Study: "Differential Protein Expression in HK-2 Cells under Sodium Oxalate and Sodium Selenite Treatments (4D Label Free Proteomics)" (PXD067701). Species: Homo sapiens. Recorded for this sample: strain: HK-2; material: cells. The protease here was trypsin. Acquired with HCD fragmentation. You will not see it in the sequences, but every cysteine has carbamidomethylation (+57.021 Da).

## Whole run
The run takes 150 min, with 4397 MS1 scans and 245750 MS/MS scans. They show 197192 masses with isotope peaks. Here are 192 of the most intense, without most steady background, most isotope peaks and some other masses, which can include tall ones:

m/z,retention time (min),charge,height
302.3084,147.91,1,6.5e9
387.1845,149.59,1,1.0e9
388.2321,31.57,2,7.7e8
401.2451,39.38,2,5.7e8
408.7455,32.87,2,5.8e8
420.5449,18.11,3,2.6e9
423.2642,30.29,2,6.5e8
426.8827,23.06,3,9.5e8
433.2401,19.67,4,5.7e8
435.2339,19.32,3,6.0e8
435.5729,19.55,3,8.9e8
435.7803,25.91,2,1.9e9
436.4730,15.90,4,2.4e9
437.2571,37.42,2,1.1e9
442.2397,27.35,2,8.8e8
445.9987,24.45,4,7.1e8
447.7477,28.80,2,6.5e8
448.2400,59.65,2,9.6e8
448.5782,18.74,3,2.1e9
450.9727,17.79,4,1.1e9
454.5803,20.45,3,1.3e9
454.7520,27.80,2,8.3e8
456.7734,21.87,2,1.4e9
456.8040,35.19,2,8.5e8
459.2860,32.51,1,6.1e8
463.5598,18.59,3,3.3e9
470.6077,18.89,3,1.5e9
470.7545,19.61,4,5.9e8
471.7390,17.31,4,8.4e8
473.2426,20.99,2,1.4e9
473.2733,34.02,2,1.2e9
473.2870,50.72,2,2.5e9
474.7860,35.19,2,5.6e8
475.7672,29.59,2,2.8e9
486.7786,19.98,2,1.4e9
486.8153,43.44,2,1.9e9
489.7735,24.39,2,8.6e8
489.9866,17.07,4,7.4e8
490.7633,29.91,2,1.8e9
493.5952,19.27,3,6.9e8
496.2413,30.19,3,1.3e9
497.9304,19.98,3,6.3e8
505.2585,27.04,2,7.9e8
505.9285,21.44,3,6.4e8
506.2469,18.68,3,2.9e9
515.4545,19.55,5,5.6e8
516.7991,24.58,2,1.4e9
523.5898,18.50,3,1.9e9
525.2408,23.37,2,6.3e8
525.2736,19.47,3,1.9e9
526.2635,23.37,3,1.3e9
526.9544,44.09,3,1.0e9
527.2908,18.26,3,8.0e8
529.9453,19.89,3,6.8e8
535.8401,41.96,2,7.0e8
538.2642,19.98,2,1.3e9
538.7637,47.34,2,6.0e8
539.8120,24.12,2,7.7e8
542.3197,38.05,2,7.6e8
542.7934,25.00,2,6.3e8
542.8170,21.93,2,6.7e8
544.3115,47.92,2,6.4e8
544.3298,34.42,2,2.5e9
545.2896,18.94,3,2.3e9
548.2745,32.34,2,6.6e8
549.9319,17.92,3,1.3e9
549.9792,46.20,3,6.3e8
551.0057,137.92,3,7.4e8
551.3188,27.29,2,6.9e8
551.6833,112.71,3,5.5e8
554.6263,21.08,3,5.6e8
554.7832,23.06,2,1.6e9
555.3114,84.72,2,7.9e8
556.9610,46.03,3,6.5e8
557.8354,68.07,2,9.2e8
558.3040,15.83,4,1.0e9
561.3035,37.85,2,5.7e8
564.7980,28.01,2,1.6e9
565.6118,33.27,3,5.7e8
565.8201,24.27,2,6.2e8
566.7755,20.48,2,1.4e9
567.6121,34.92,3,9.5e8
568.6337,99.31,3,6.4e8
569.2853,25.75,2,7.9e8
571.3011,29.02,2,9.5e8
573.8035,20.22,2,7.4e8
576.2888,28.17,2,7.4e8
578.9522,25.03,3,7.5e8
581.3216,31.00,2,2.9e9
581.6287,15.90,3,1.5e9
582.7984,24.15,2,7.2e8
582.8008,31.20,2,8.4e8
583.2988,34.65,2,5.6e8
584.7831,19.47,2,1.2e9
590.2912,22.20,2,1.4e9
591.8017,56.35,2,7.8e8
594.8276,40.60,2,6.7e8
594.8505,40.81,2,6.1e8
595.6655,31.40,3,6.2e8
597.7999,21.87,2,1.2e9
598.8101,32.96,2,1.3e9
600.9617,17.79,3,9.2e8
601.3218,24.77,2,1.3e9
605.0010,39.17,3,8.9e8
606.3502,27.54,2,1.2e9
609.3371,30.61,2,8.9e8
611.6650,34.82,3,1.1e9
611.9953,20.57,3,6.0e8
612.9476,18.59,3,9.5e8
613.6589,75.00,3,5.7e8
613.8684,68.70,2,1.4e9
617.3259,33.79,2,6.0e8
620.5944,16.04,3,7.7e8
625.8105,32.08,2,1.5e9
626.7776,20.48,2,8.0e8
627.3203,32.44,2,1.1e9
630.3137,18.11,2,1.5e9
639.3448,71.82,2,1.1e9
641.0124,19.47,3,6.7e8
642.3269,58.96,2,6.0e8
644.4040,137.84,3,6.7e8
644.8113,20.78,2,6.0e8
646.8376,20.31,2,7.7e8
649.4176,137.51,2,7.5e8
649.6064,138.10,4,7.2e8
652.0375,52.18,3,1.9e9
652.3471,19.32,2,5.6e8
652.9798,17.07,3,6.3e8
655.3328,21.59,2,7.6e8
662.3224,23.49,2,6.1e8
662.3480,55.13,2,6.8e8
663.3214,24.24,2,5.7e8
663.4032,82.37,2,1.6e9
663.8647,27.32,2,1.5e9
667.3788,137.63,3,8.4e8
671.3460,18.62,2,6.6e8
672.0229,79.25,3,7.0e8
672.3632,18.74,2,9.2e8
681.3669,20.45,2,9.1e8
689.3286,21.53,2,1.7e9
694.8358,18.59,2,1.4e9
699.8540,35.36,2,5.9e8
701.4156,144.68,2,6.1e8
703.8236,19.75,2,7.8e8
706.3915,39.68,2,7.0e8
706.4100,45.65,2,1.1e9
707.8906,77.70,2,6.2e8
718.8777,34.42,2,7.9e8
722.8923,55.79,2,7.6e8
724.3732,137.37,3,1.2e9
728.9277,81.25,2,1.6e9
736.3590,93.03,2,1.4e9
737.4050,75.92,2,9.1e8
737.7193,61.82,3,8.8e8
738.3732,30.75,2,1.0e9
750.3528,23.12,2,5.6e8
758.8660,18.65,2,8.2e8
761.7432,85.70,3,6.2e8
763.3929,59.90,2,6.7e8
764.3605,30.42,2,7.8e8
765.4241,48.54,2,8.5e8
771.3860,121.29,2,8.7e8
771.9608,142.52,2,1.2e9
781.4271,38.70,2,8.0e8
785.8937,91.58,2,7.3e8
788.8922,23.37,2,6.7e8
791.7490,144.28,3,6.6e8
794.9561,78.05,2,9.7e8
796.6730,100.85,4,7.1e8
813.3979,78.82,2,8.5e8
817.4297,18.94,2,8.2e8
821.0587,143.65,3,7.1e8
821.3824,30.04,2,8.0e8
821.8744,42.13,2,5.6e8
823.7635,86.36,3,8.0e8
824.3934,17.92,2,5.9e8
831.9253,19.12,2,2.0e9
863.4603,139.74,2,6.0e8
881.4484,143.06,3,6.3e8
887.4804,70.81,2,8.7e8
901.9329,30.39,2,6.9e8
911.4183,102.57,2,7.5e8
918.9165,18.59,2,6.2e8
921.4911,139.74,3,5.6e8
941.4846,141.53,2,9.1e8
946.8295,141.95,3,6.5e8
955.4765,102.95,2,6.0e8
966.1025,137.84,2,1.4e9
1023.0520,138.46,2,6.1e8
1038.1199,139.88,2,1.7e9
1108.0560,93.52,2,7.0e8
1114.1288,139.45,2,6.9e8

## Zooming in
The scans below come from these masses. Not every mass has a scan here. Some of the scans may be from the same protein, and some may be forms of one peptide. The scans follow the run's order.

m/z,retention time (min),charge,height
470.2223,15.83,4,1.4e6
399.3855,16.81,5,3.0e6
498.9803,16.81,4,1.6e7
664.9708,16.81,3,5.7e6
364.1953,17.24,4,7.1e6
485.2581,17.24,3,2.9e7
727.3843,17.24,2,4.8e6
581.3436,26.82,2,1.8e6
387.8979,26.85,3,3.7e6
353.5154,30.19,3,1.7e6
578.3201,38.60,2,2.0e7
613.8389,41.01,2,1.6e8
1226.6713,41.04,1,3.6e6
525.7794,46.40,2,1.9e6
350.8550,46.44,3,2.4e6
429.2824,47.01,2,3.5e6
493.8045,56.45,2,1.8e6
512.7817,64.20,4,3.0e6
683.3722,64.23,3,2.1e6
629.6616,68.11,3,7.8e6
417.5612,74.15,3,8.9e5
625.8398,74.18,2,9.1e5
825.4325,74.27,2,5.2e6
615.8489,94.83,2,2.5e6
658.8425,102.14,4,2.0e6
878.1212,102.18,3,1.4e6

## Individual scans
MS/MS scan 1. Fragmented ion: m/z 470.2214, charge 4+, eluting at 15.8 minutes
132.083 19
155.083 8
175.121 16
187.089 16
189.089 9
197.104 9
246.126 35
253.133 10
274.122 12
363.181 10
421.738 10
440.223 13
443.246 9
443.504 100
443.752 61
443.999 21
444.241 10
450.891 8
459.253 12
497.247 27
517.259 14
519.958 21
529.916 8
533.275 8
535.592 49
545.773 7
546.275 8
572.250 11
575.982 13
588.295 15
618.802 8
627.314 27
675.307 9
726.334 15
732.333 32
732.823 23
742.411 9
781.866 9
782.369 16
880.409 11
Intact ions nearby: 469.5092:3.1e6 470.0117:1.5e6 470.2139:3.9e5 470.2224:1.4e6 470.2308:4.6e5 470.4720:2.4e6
Putative peptide: SWDGNREPGPGHEHFR
Posterior probability: 99%
Lower-ranked matches: none in contention
From: pre-mRNA 3' end processing protein WDR33 (WDR33, Q9C0J8)
Peak labels: y(1) +R (175.121), y(3) +HF (459.253), y(4) +E (588.295), y(5)(2+) +H (363.181), y(6) +G (782.369), y(7)(2+) +P (440.223), y(9)(2+) +PG (517.259), y(13)(3+) (497.247), y(14)(3+) +D (535.592), b(2) +SW (274.122), a(2) (246.126)

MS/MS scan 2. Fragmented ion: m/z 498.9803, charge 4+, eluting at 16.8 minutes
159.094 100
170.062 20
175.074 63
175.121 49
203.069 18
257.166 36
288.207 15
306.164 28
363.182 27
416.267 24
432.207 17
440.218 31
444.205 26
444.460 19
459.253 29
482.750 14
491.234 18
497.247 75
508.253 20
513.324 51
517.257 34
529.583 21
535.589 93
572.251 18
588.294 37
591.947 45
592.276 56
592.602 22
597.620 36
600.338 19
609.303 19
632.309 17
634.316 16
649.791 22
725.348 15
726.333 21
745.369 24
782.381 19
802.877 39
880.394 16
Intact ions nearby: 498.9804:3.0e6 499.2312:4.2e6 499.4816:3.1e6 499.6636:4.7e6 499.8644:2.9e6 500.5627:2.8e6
Against scan 1, the neutral mass is about 115.04 Da heavier. Shared peaks include scan 1's y(3), y(4), y(5)(2+), y(6), y(7)(2+), y(9)(2+), y(13)(3+) and y(14)(3+).
Putative peptide: DSWDGNREPGPGHEHFR
Posterior probability: 99%
Lower-ranked matches: none in contention
From: pre-mRNA 3' end processing protein WDR33 (WDR33, Q9C0J8)
Peak labels: y(1) +R (175.121), y(3) +HF (459.253), y(4) +E (588.294), y(5) +H (725.348), y(5)(2+) (363.182), y(6) +G (782.381), y(7)(2+) +P (440.218), y(9)(2+) +PG (517.257), y(13)(2+) (745.369), y(13)(3+) (497.247), y(14)(2+) +D (802.877), y(14)(3+) (535.589), y(15)(3+) +W (597.620), b(2) +DS (203.069), y(9)-18(2+) (508.253), a(2) (175.074), immonium W (159.094)

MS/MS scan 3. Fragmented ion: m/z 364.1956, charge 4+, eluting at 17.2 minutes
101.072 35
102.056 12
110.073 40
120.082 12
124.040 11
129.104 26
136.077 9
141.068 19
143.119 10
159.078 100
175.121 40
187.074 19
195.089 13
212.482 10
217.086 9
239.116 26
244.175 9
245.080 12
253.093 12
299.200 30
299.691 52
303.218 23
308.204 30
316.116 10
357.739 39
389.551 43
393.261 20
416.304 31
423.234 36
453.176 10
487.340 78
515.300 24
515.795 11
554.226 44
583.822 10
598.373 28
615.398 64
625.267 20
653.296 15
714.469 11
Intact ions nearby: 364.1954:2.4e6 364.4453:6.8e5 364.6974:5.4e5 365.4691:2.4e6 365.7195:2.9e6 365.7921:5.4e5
Putative peptide: DATHDEAVQALKR
Posterior probability: 99%
Lower-ranked matches: none in contention
From: Beta-1-syntrophin (SNTB1, Q13884)
Peak labels: y(1) +R (175.121), y(2) +K (303.218), y(3) +L (416.304), y(4) +A (487.340), y(4)(2+) (244.175), y(5) +Q (615.398), y(5)(2+) (308.204), y(6) +V (714.469), y(6)(2+) (357.739), y(7)(2+) +A (393.261), y(9)(2+) +DE (515.300), y(10)(2+) +H (583.822), y(10)(3+) (389.551), y(11)(3+) +T (423.234), b(2) +DA (187.074), y(5)-17 (598.373), y(5)-17(2+) (299.691), a(2) (159.078), int(DE-28) (217.086), int(TH) (239.116), int(DE) (245.080), int(DEA) (316.116), int(HDEA) (453.176), immonium Q (101.072), immonium E (102.056), immonium H (110.073)

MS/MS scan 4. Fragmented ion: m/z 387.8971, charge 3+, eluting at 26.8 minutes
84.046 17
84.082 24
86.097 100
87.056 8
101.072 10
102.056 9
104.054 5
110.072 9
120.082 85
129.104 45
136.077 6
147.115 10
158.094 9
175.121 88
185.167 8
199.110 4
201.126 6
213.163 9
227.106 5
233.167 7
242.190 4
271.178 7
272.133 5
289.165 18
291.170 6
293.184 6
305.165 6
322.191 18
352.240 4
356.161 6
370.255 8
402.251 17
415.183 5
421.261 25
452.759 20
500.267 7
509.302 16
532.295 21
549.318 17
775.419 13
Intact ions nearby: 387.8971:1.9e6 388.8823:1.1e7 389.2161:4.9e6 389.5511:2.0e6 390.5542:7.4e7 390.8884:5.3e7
Putative peptide: LKEELQVFR
Posterior probability: 98%
Lower-ranked matches: none in contention
From: pre-mRNA 3' end processing protein WDR33 (WDR33, Q9C0J8)
Peak labels: y(1) +R (175.121), y(2) +F (322.191), y(3) +V (421.261), y(4) +Q (549.318), b(2) +LK (242.190), y(1)-17 (158.094), y(2)-17 (305.165), y(4)-17 (532.295), immonium E-18 (84.046), immonium K-17 (84.082), immonium L/I (86.097), immonium Q (101.072), immonium E (102.056), immonium F (120.082)

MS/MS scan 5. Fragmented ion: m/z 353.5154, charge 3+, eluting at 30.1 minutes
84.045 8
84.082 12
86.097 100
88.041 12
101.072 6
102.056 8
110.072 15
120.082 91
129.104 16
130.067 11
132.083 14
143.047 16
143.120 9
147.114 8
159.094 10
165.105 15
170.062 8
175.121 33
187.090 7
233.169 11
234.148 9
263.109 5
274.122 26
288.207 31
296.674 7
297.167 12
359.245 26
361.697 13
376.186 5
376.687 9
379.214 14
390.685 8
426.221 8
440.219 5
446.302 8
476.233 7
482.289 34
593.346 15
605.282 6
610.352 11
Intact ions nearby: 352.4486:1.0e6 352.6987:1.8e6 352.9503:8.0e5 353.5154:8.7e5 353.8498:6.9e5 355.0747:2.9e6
Putative peptide: DWFQGHLR
Posterior probability: 99%
Lower-ranked matches: none in contention
From: Myogenesis-regulating glycosidase (MYORG, Q6NSJ0)
Peak labels: y(1) +R (175.121), y(2) +L (288.207), y(4) +GH (482.289), y(5) +Q (610.352), y(6)(2+) +F (379.214), y(5)-17(2+) (297.167), a(1) (88.041), a(2) (274.122), immonium Q-17 (84.045), immonium L/I (86.097), immonium Q (101.072), immonium H (110.072), immonium F (120.082), immonium W (159.094)

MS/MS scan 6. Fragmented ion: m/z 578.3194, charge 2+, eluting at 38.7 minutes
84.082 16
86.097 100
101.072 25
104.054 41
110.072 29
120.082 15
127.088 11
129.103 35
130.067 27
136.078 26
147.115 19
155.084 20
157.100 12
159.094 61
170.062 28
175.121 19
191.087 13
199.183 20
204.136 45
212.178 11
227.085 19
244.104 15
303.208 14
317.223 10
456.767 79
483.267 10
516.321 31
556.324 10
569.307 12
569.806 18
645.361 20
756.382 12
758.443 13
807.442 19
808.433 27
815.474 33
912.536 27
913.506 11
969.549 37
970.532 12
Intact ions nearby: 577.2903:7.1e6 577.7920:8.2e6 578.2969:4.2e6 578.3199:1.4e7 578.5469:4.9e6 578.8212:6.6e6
Putative peptide: WGPGLEGGVVGK
Posterior probability: 99%
Lower-ranked matches: none in contention
From: Filamin-A (FLNA, P21333)
Peak labels: y(1) +K (147.115), y(2) +G (204.136), y(3) +V (303.208), y(6) +GGV (516.321), y(7) +E (645.361), y(8) +L (758.443), y(9) +G (815.474), y(10) +P (912.536), y(10)(2+) (456.767), y(11) +G (969.549), y(1)-18 (129.103), p-18(2+) (569.307), p-17(2+) (569.806), int(GP-28) (127.088), int(GP) (155.084), int(GV) (157.100), immonium K-17 (84.082), immonium L/I (86.097), immonium W (159.094)

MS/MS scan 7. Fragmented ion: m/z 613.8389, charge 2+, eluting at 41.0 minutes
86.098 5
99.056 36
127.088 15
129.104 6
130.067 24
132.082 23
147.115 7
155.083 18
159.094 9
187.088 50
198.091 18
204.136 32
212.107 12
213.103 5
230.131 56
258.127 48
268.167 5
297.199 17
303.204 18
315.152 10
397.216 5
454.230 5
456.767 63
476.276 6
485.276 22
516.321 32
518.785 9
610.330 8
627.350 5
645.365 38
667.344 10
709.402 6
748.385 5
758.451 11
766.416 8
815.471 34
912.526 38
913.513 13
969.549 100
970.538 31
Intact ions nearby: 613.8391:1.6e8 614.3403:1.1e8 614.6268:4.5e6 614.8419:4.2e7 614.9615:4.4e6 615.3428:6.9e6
Compared with scan 6, the neutral mass is about 71.04 Da heavier. Recurring here: that scan's y(3), y(6), y(7), y(8), y(9), y(10), y(10)(2+) and y(11).
Putative peptide: AWGPGLEGGVVGK
Posterior probability: 99%
Lower-ranked matches: none in contention
From: Filamin-A (FLNA, P21333)
Peak labels: y(1) +K (147.115), y(2) +G (204.136), y(3) +V (303.204), y(6) +GGV (516.321), y(7) +E (645.365), y(8) +L (758.451), y(9) +G (815.471), y(10) +P (912.526), y(10)(2+) (456.767), y(11) +G (969.549), y(11)(2+) (485.276), b(2) +AW (258.127), b(3) +G (315.152), y(1)-18 (129.104), y(7)-18 (627.350), y(11)-18(2+) (476.276), a(2) (230.131), int(GP-28) (127.088), int(GP) (155.083), int(GPG) (212.107), int(PGL) (268.167), int(PGLE) (397.216), immonium L/I (86.098), immonium W (159.094)

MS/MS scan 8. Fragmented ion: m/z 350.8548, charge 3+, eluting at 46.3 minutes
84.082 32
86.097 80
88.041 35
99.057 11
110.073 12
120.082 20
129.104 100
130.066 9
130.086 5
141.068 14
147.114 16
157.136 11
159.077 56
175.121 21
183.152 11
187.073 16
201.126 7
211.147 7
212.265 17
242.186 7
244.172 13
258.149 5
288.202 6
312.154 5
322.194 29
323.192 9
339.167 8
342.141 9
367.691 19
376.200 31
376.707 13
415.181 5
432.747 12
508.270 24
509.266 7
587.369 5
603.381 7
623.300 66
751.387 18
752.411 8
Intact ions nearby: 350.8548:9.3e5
Putative peptide: DALKDWFR
Posterior probability: 99%
Lower-ranked matches: none in contention
From: Eukaryotic translation initiation factor 5B (EIF5B, O60841)
Peak labels: y(1) +R (175.121), y(2) +F (322.194), y(3) +W (508.270), y(4) +D (623.300), y(4)(2+) (312.154), y(5) +K (751.387), y(5)(2+) (376.200), y(6)(2+) +L (432.747), b(2) +DA (187.073), y(5)-17(2+) (367.691), a(1) (88.041), a(2) (159.077), immonium K-17 (84.082), immonium L/I (86.097), immonium F (120.082)

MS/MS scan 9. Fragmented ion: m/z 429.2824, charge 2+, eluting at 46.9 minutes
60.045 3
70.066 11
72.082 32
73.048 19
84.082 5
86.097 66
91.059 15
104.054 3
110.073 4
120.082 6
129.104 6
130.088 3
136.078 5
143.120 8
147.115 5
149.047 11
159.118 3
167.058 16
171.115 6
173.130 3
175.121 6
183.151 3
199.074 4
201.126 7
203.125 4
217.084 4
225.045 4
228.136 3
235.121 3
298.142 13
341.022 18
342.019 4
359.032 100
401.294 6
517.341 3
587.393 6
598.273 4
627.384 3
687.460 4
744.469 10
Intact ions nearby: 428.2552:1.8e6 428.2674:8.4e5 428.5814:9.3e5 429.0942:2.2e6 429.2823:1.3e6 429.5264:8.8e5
Putative peptide: LGGLGISIK
Posterior probability: 80%
Lower-ranked matches: none in contention
From: Beta-1-syntrophin (SNTB1, Q13884), if the peptide is right
Peak labels: y(1) +K (147.115), y(5) (517.341), y(8) +GGL (744.469), b(2) +LG (171.115), b(3) +G (228.136), y(1)-18 (129.104), y(1)-17 (130.088), a(2) (143.120), immonium S (60.045), immonium K-17 (84.082), immonium L/I (86.097)

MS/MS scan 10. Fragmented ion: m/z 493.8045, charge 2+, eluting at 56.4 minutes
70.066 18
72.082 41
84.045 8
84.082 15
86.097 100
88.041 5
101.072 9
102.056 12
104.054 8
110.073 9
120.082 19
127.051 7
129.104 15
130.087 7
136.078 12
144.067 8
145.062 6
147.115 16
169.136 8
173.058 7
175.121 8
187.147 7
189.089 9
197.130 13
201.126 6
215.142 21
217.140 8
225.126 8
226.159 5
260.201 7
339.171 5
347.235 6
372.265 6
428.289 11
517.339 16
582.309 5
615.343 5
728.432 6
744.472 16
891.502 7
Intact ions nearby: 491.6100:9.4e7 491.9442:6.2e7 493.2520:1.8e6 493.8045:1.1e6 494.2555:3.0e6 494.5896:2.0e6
Putative peptide: ELGGLGISIK
Posterior probability: 99%
Lower-ranked matches: none in contention
From: Beta-1-syntrophin (SNTB1, Q13884)
Peak labels: y(1) +K (147.115), y(2) +I (260.201), y(3) +S (347.235), y(5) +GI (517.339), y(8) +GGL (744.472), y(1)-18 (129.104), y(1)-17 (130.087), b(2)-18 (225.126), b(4)-18 (339.171), a(1) (102.056), a(2) (215.142), int(IS) (201.126), immonium E-18 (84.045), immonium K-17 (84.082), immonium L/I (86.097)

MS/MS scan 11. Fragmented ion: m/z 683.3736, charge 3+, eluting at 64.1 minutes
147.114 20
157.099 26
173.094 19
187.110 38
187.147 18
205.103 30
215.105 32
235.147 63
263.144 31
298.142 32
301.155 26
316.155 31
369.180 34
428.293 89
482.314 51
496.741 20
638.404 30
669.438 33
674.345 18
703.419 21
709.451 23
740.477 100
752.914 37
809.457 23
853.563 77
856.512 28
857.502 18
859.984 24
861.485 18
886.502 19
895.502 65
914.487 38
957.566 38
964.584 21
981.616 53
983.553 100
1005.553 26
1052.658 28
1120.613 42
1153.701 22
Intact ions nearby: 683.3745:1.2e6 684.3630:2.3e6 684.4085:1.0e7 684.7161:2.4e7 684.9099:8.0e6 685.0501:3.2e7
Putative peptide: TMEGVHTVHVTFAGVPIPR
Posterior probability: 90%
Lower-ranked matches: none in contention
From: Filamin-A (FLNA, P21333)
Peak labels: y(4) (482.314), y(6) +GV (638.404), y(7) +A (709.451), y(8) +F (856.512), y(9) +T (957.566), b(9)(2+) (496.741), a(2) (205.103)

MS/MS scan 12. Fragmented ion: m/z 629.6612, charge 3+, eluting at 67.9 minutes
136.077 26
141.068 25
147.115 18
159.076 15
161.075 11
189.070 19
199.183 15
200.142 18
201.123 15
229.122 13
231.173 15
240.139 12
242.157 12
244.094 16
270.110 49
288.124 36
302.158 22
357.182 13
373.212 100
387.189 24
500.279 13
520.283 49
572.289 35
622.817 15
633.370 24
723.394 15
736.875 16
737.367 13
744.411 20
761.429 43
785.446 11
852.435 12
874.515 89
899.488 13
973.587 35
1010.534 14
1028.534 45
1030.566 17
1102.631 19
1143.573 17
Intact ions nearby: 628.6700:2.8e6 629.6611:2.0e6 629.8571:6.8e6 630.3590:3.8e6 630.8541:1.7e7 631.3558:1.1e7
Putative peptide: GMLIIDTPGHESFSNLR
Posterior probability: 90%
Lower-ranked matches: none in contention
From: Eukaryotic translation initiation factor 5B (EIF5B, O60841)
Peak labels: y(6) (723.394), y(7) +E (852.435), y(10) +PGH (1143.573), y(10)(2+) (572.289), y(11)(2+) +T (622.817), y(13)(2+) +ID (736.875), b(2) +GM (189.070), b(3) +L (302.158), b(7) (744.411), a(2) (161.075)

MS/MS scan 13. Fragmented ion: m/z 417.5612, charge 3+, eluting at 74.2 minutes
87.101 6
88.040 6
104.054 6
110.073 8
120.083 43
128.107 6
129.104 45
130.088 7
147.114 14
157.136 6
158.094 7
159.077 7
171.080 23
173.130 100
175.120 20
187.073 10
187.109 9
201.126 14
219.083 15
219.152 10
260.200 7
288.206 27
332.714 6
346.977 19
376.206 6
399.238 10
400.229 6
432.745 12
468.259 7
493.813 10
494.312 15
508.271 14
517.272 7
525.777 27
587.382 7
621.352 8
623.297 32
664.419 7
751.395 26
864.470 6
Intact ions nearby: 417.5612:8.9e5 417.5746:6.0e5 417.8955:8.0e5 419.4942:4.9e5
Against scan 8, this peptide measures about 200.12 Da heavier. The peaks in common include that scan's y(1), y(3), y(4), y(5), y(5)(2+) and y(6)(2+).
Putative peptide: SIDALKDWFR
Posterior probability: 99%
Lower-ranked matches: none in contention
From: Eukaryotic translation initiation factor 5B (EIF5B, O60841)
Peak labels: y(1) +R (175.120), y(3) +WF (508.271), y(4) +D (623.297), y(5) +K (751.395), y(5)(2+) (376.206), y(6) +L (864.470), y(6)(2+) (432.745), y(7)(2+) +A (468.259), y(8)(2+) +D (525.777), b(2) +SI (201.126), y(1)-17 (158.094), y(8)-17(2+) (517.272), a(2) (173.130), int(DA-28) (159.077), int(DA) (187.073), immonium D (88.040), immonium F (120.083)

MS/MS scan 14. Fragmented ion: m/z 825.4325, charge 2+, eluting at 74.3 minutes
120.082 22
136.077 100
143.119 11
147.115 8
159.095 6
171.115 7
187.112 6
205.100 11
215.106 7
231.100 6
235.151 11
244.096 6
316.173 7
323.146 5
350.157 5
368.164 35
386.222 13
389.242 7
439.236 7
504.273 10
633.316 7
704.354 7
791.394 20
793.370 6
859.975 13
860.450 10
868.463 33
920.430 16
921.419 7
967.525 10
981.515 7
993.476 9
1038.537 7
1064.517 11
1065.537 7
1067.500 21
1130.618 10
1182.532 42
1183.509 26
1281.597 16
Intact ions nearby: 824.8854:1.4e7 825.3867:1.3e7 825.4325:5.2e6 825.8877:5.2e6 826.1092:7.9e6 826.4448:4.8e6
Putative peptide: FSVWYVPEVTGTHK
Posterior probability: 40%
Lower-ranked matches: none in contention
From: Filamin-A (FLNA, P21333), if the peptide is right
Peak labels: y(1) +K (147.115), y(8) (868.463), y(9) +V (967.525), immonium F (120.082), immonium Y (136.077)

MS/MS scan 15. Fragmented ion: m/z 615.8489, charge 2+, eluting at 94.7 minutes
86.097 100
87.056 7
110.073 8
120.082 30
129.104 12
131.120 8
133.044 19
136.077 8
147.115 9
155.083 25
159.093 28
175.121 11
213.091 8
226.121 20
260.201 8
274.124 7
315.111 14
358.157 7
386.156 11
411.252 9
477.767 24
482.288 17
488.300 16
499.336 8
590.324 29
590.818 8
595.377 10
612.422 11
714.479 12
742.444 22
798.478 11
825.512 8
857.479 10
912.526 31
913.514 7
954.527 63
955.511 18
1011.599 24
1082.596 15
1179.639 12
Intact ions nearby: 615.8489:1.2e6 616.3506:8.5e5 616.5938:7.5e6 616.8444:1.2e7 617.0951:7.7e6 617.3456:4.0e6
Putative peptide: SDWQLIVELK
Posterior probability: 90%
Lower-ranked matches: none in contention
From: Eukaryotic translation initiation factor 5B (EIF5B, O60841)
Peak labels: y(1) +K (147.115), y(2) +L (260.201), y(4) +VE (488.300), y(6) +LI (714.479), y(1)-18 (129.104), y(7)-17 (825.512), y(8)-17 (1011.599), immonium L/I (86.097), immonium W (159.093)

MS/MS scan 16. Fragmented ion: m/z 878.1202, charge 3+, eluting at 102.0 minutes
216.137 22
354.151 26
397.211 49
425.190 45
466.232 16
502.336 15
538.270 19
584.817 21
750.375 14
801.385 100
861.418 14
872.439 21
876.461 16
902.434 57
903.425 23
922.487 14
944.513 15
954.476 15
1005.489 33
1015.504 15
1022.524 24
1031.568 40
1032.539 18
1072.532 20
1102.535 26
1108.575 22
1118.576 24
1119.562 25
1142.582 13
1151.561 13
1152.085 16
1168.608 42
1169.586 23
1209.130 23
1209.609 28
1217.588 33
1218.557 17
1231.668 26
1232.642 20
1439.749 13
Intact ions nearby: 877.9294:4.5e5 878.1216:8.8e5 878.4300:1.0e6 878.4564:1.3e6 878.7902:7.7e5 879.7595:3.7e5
Putative peptide: SKDSATAQAWFSAIHSNVNDLLTR
Posterior probability: 90%
Lower-ranked matches: none in contention
From: Beta-1-syntrophin (SNTB1, Q13884)
Peak labels: y(4) (502.336), y(8) (944.513), y(9) +S (1031.568), y(10) +H (1168.608), y(10)(2+) (584.817), y(13) +SAI (1439.749), y(16)(2+) +AWF (922.487), y(19)(2+) +TAQ (1072.532), y(21)(2+) +SA (1151.561), b(2) +SK (216.137), b(15)(2+) (801.385), y(21)-18(2+) (1142.582), p-17(3+) (872.439)

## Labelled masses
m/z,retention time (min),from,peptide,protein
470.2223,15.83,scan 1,SWDGNREPGPGHEHFR,WDR33
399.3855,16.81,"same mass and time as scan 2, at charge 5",DSWDGNREPGPGHEHFR,WDR33
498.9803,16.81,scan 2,DSWDGNREPGPGHEHFR,WDR33
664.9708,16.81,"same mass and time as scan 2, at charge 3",DSWDGNREPGPGHEHFR,WDR33
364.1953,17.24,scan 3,DATHDEAVQALKR,SNTB1
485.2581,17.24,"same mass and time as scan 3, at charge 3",DATHDEAVQALKR,SNTB1
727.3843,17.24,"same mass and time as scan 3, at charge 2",DATHDEAVQALKR,SNTB1
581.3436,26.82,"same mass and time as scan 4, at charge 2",LKEELQVFR,WDR33
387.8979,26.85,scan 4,LKEELQVFR,WDR33
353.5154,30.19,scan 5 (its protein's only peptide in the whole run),DWFQGHLR,MYORG (rests on one peptide)
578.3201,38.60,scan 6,WGPGLEGGVVGK,FLNA
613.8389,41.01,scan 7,AWGPGLEGGVVGK,FLNA
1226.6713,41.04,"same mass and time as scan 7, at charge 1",AWGPGLEGGVVGK,FLNA
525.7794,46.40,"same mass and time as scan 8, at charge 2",DALKDWFR,EIF5B
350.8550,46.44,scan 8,DALKDWFR,EIF5B
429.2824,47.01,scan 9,LGGLGISIK (uncertain),"SNTB1, if the peptide is right"
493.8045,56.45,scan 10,ELGGLGISIK,SNTB1
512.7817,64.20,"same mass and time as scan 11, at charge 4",TMEGVHTVHVTFAGVPIPR,FLNA
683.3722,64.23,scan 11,TMEGVHTVHVTFAGVPIPR,FLNA
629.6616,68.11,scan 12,GMLIIDTPGHESFSNLR,EIF5B
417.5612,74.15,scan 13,SIDALKDWFR,EIF5B
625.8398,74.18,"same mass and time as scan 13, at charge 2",SIDALKDWFR,EIF5B
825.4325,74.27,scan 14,FSVWYVPEVTGTHK (only a guess),"FLNA, if the peptide is right"
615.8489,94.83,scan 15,SDWQLIVELK,EIF5B
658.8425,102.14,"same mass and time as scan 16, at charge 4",SKDSATAQAWFSAIHSNVNDLLTR,SNTB1
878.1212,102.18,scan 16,SKDSATAQAWFSAIHSNVNDLLTR,SNTB1

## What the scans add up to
- Scans 1, 2 and 4: 3 peptides of pre-mRNA 3' end processing protein WDR33 (WDR33, Q9C0J8). These scans cover residues 320-328 and 1180-1196 of its 1336 residues.
- Scans 3, 10 and 16: 3 peptides of Beta-1-syntrophin (SNTB1, Q13884). These scans cover residues 119-128, 170-182 and 280-303 of its 538 residues. Scan 9 may belong here too.
- Scans 6, 7 and 11: 3 peptides of Filamin-A (FLNA, P21333). These scans cover residues 449-467 and 581-593 of its 2647 residues. Scan 14 may belong here too.
- Scans 8, 12, 13 and 15: 4 peptides of Eukaryotic translation initiation factor 5B (EIF5B, O60841). These scans cover residues 697-713, 1190-1199 and 1205-1214 of its 1220 residues.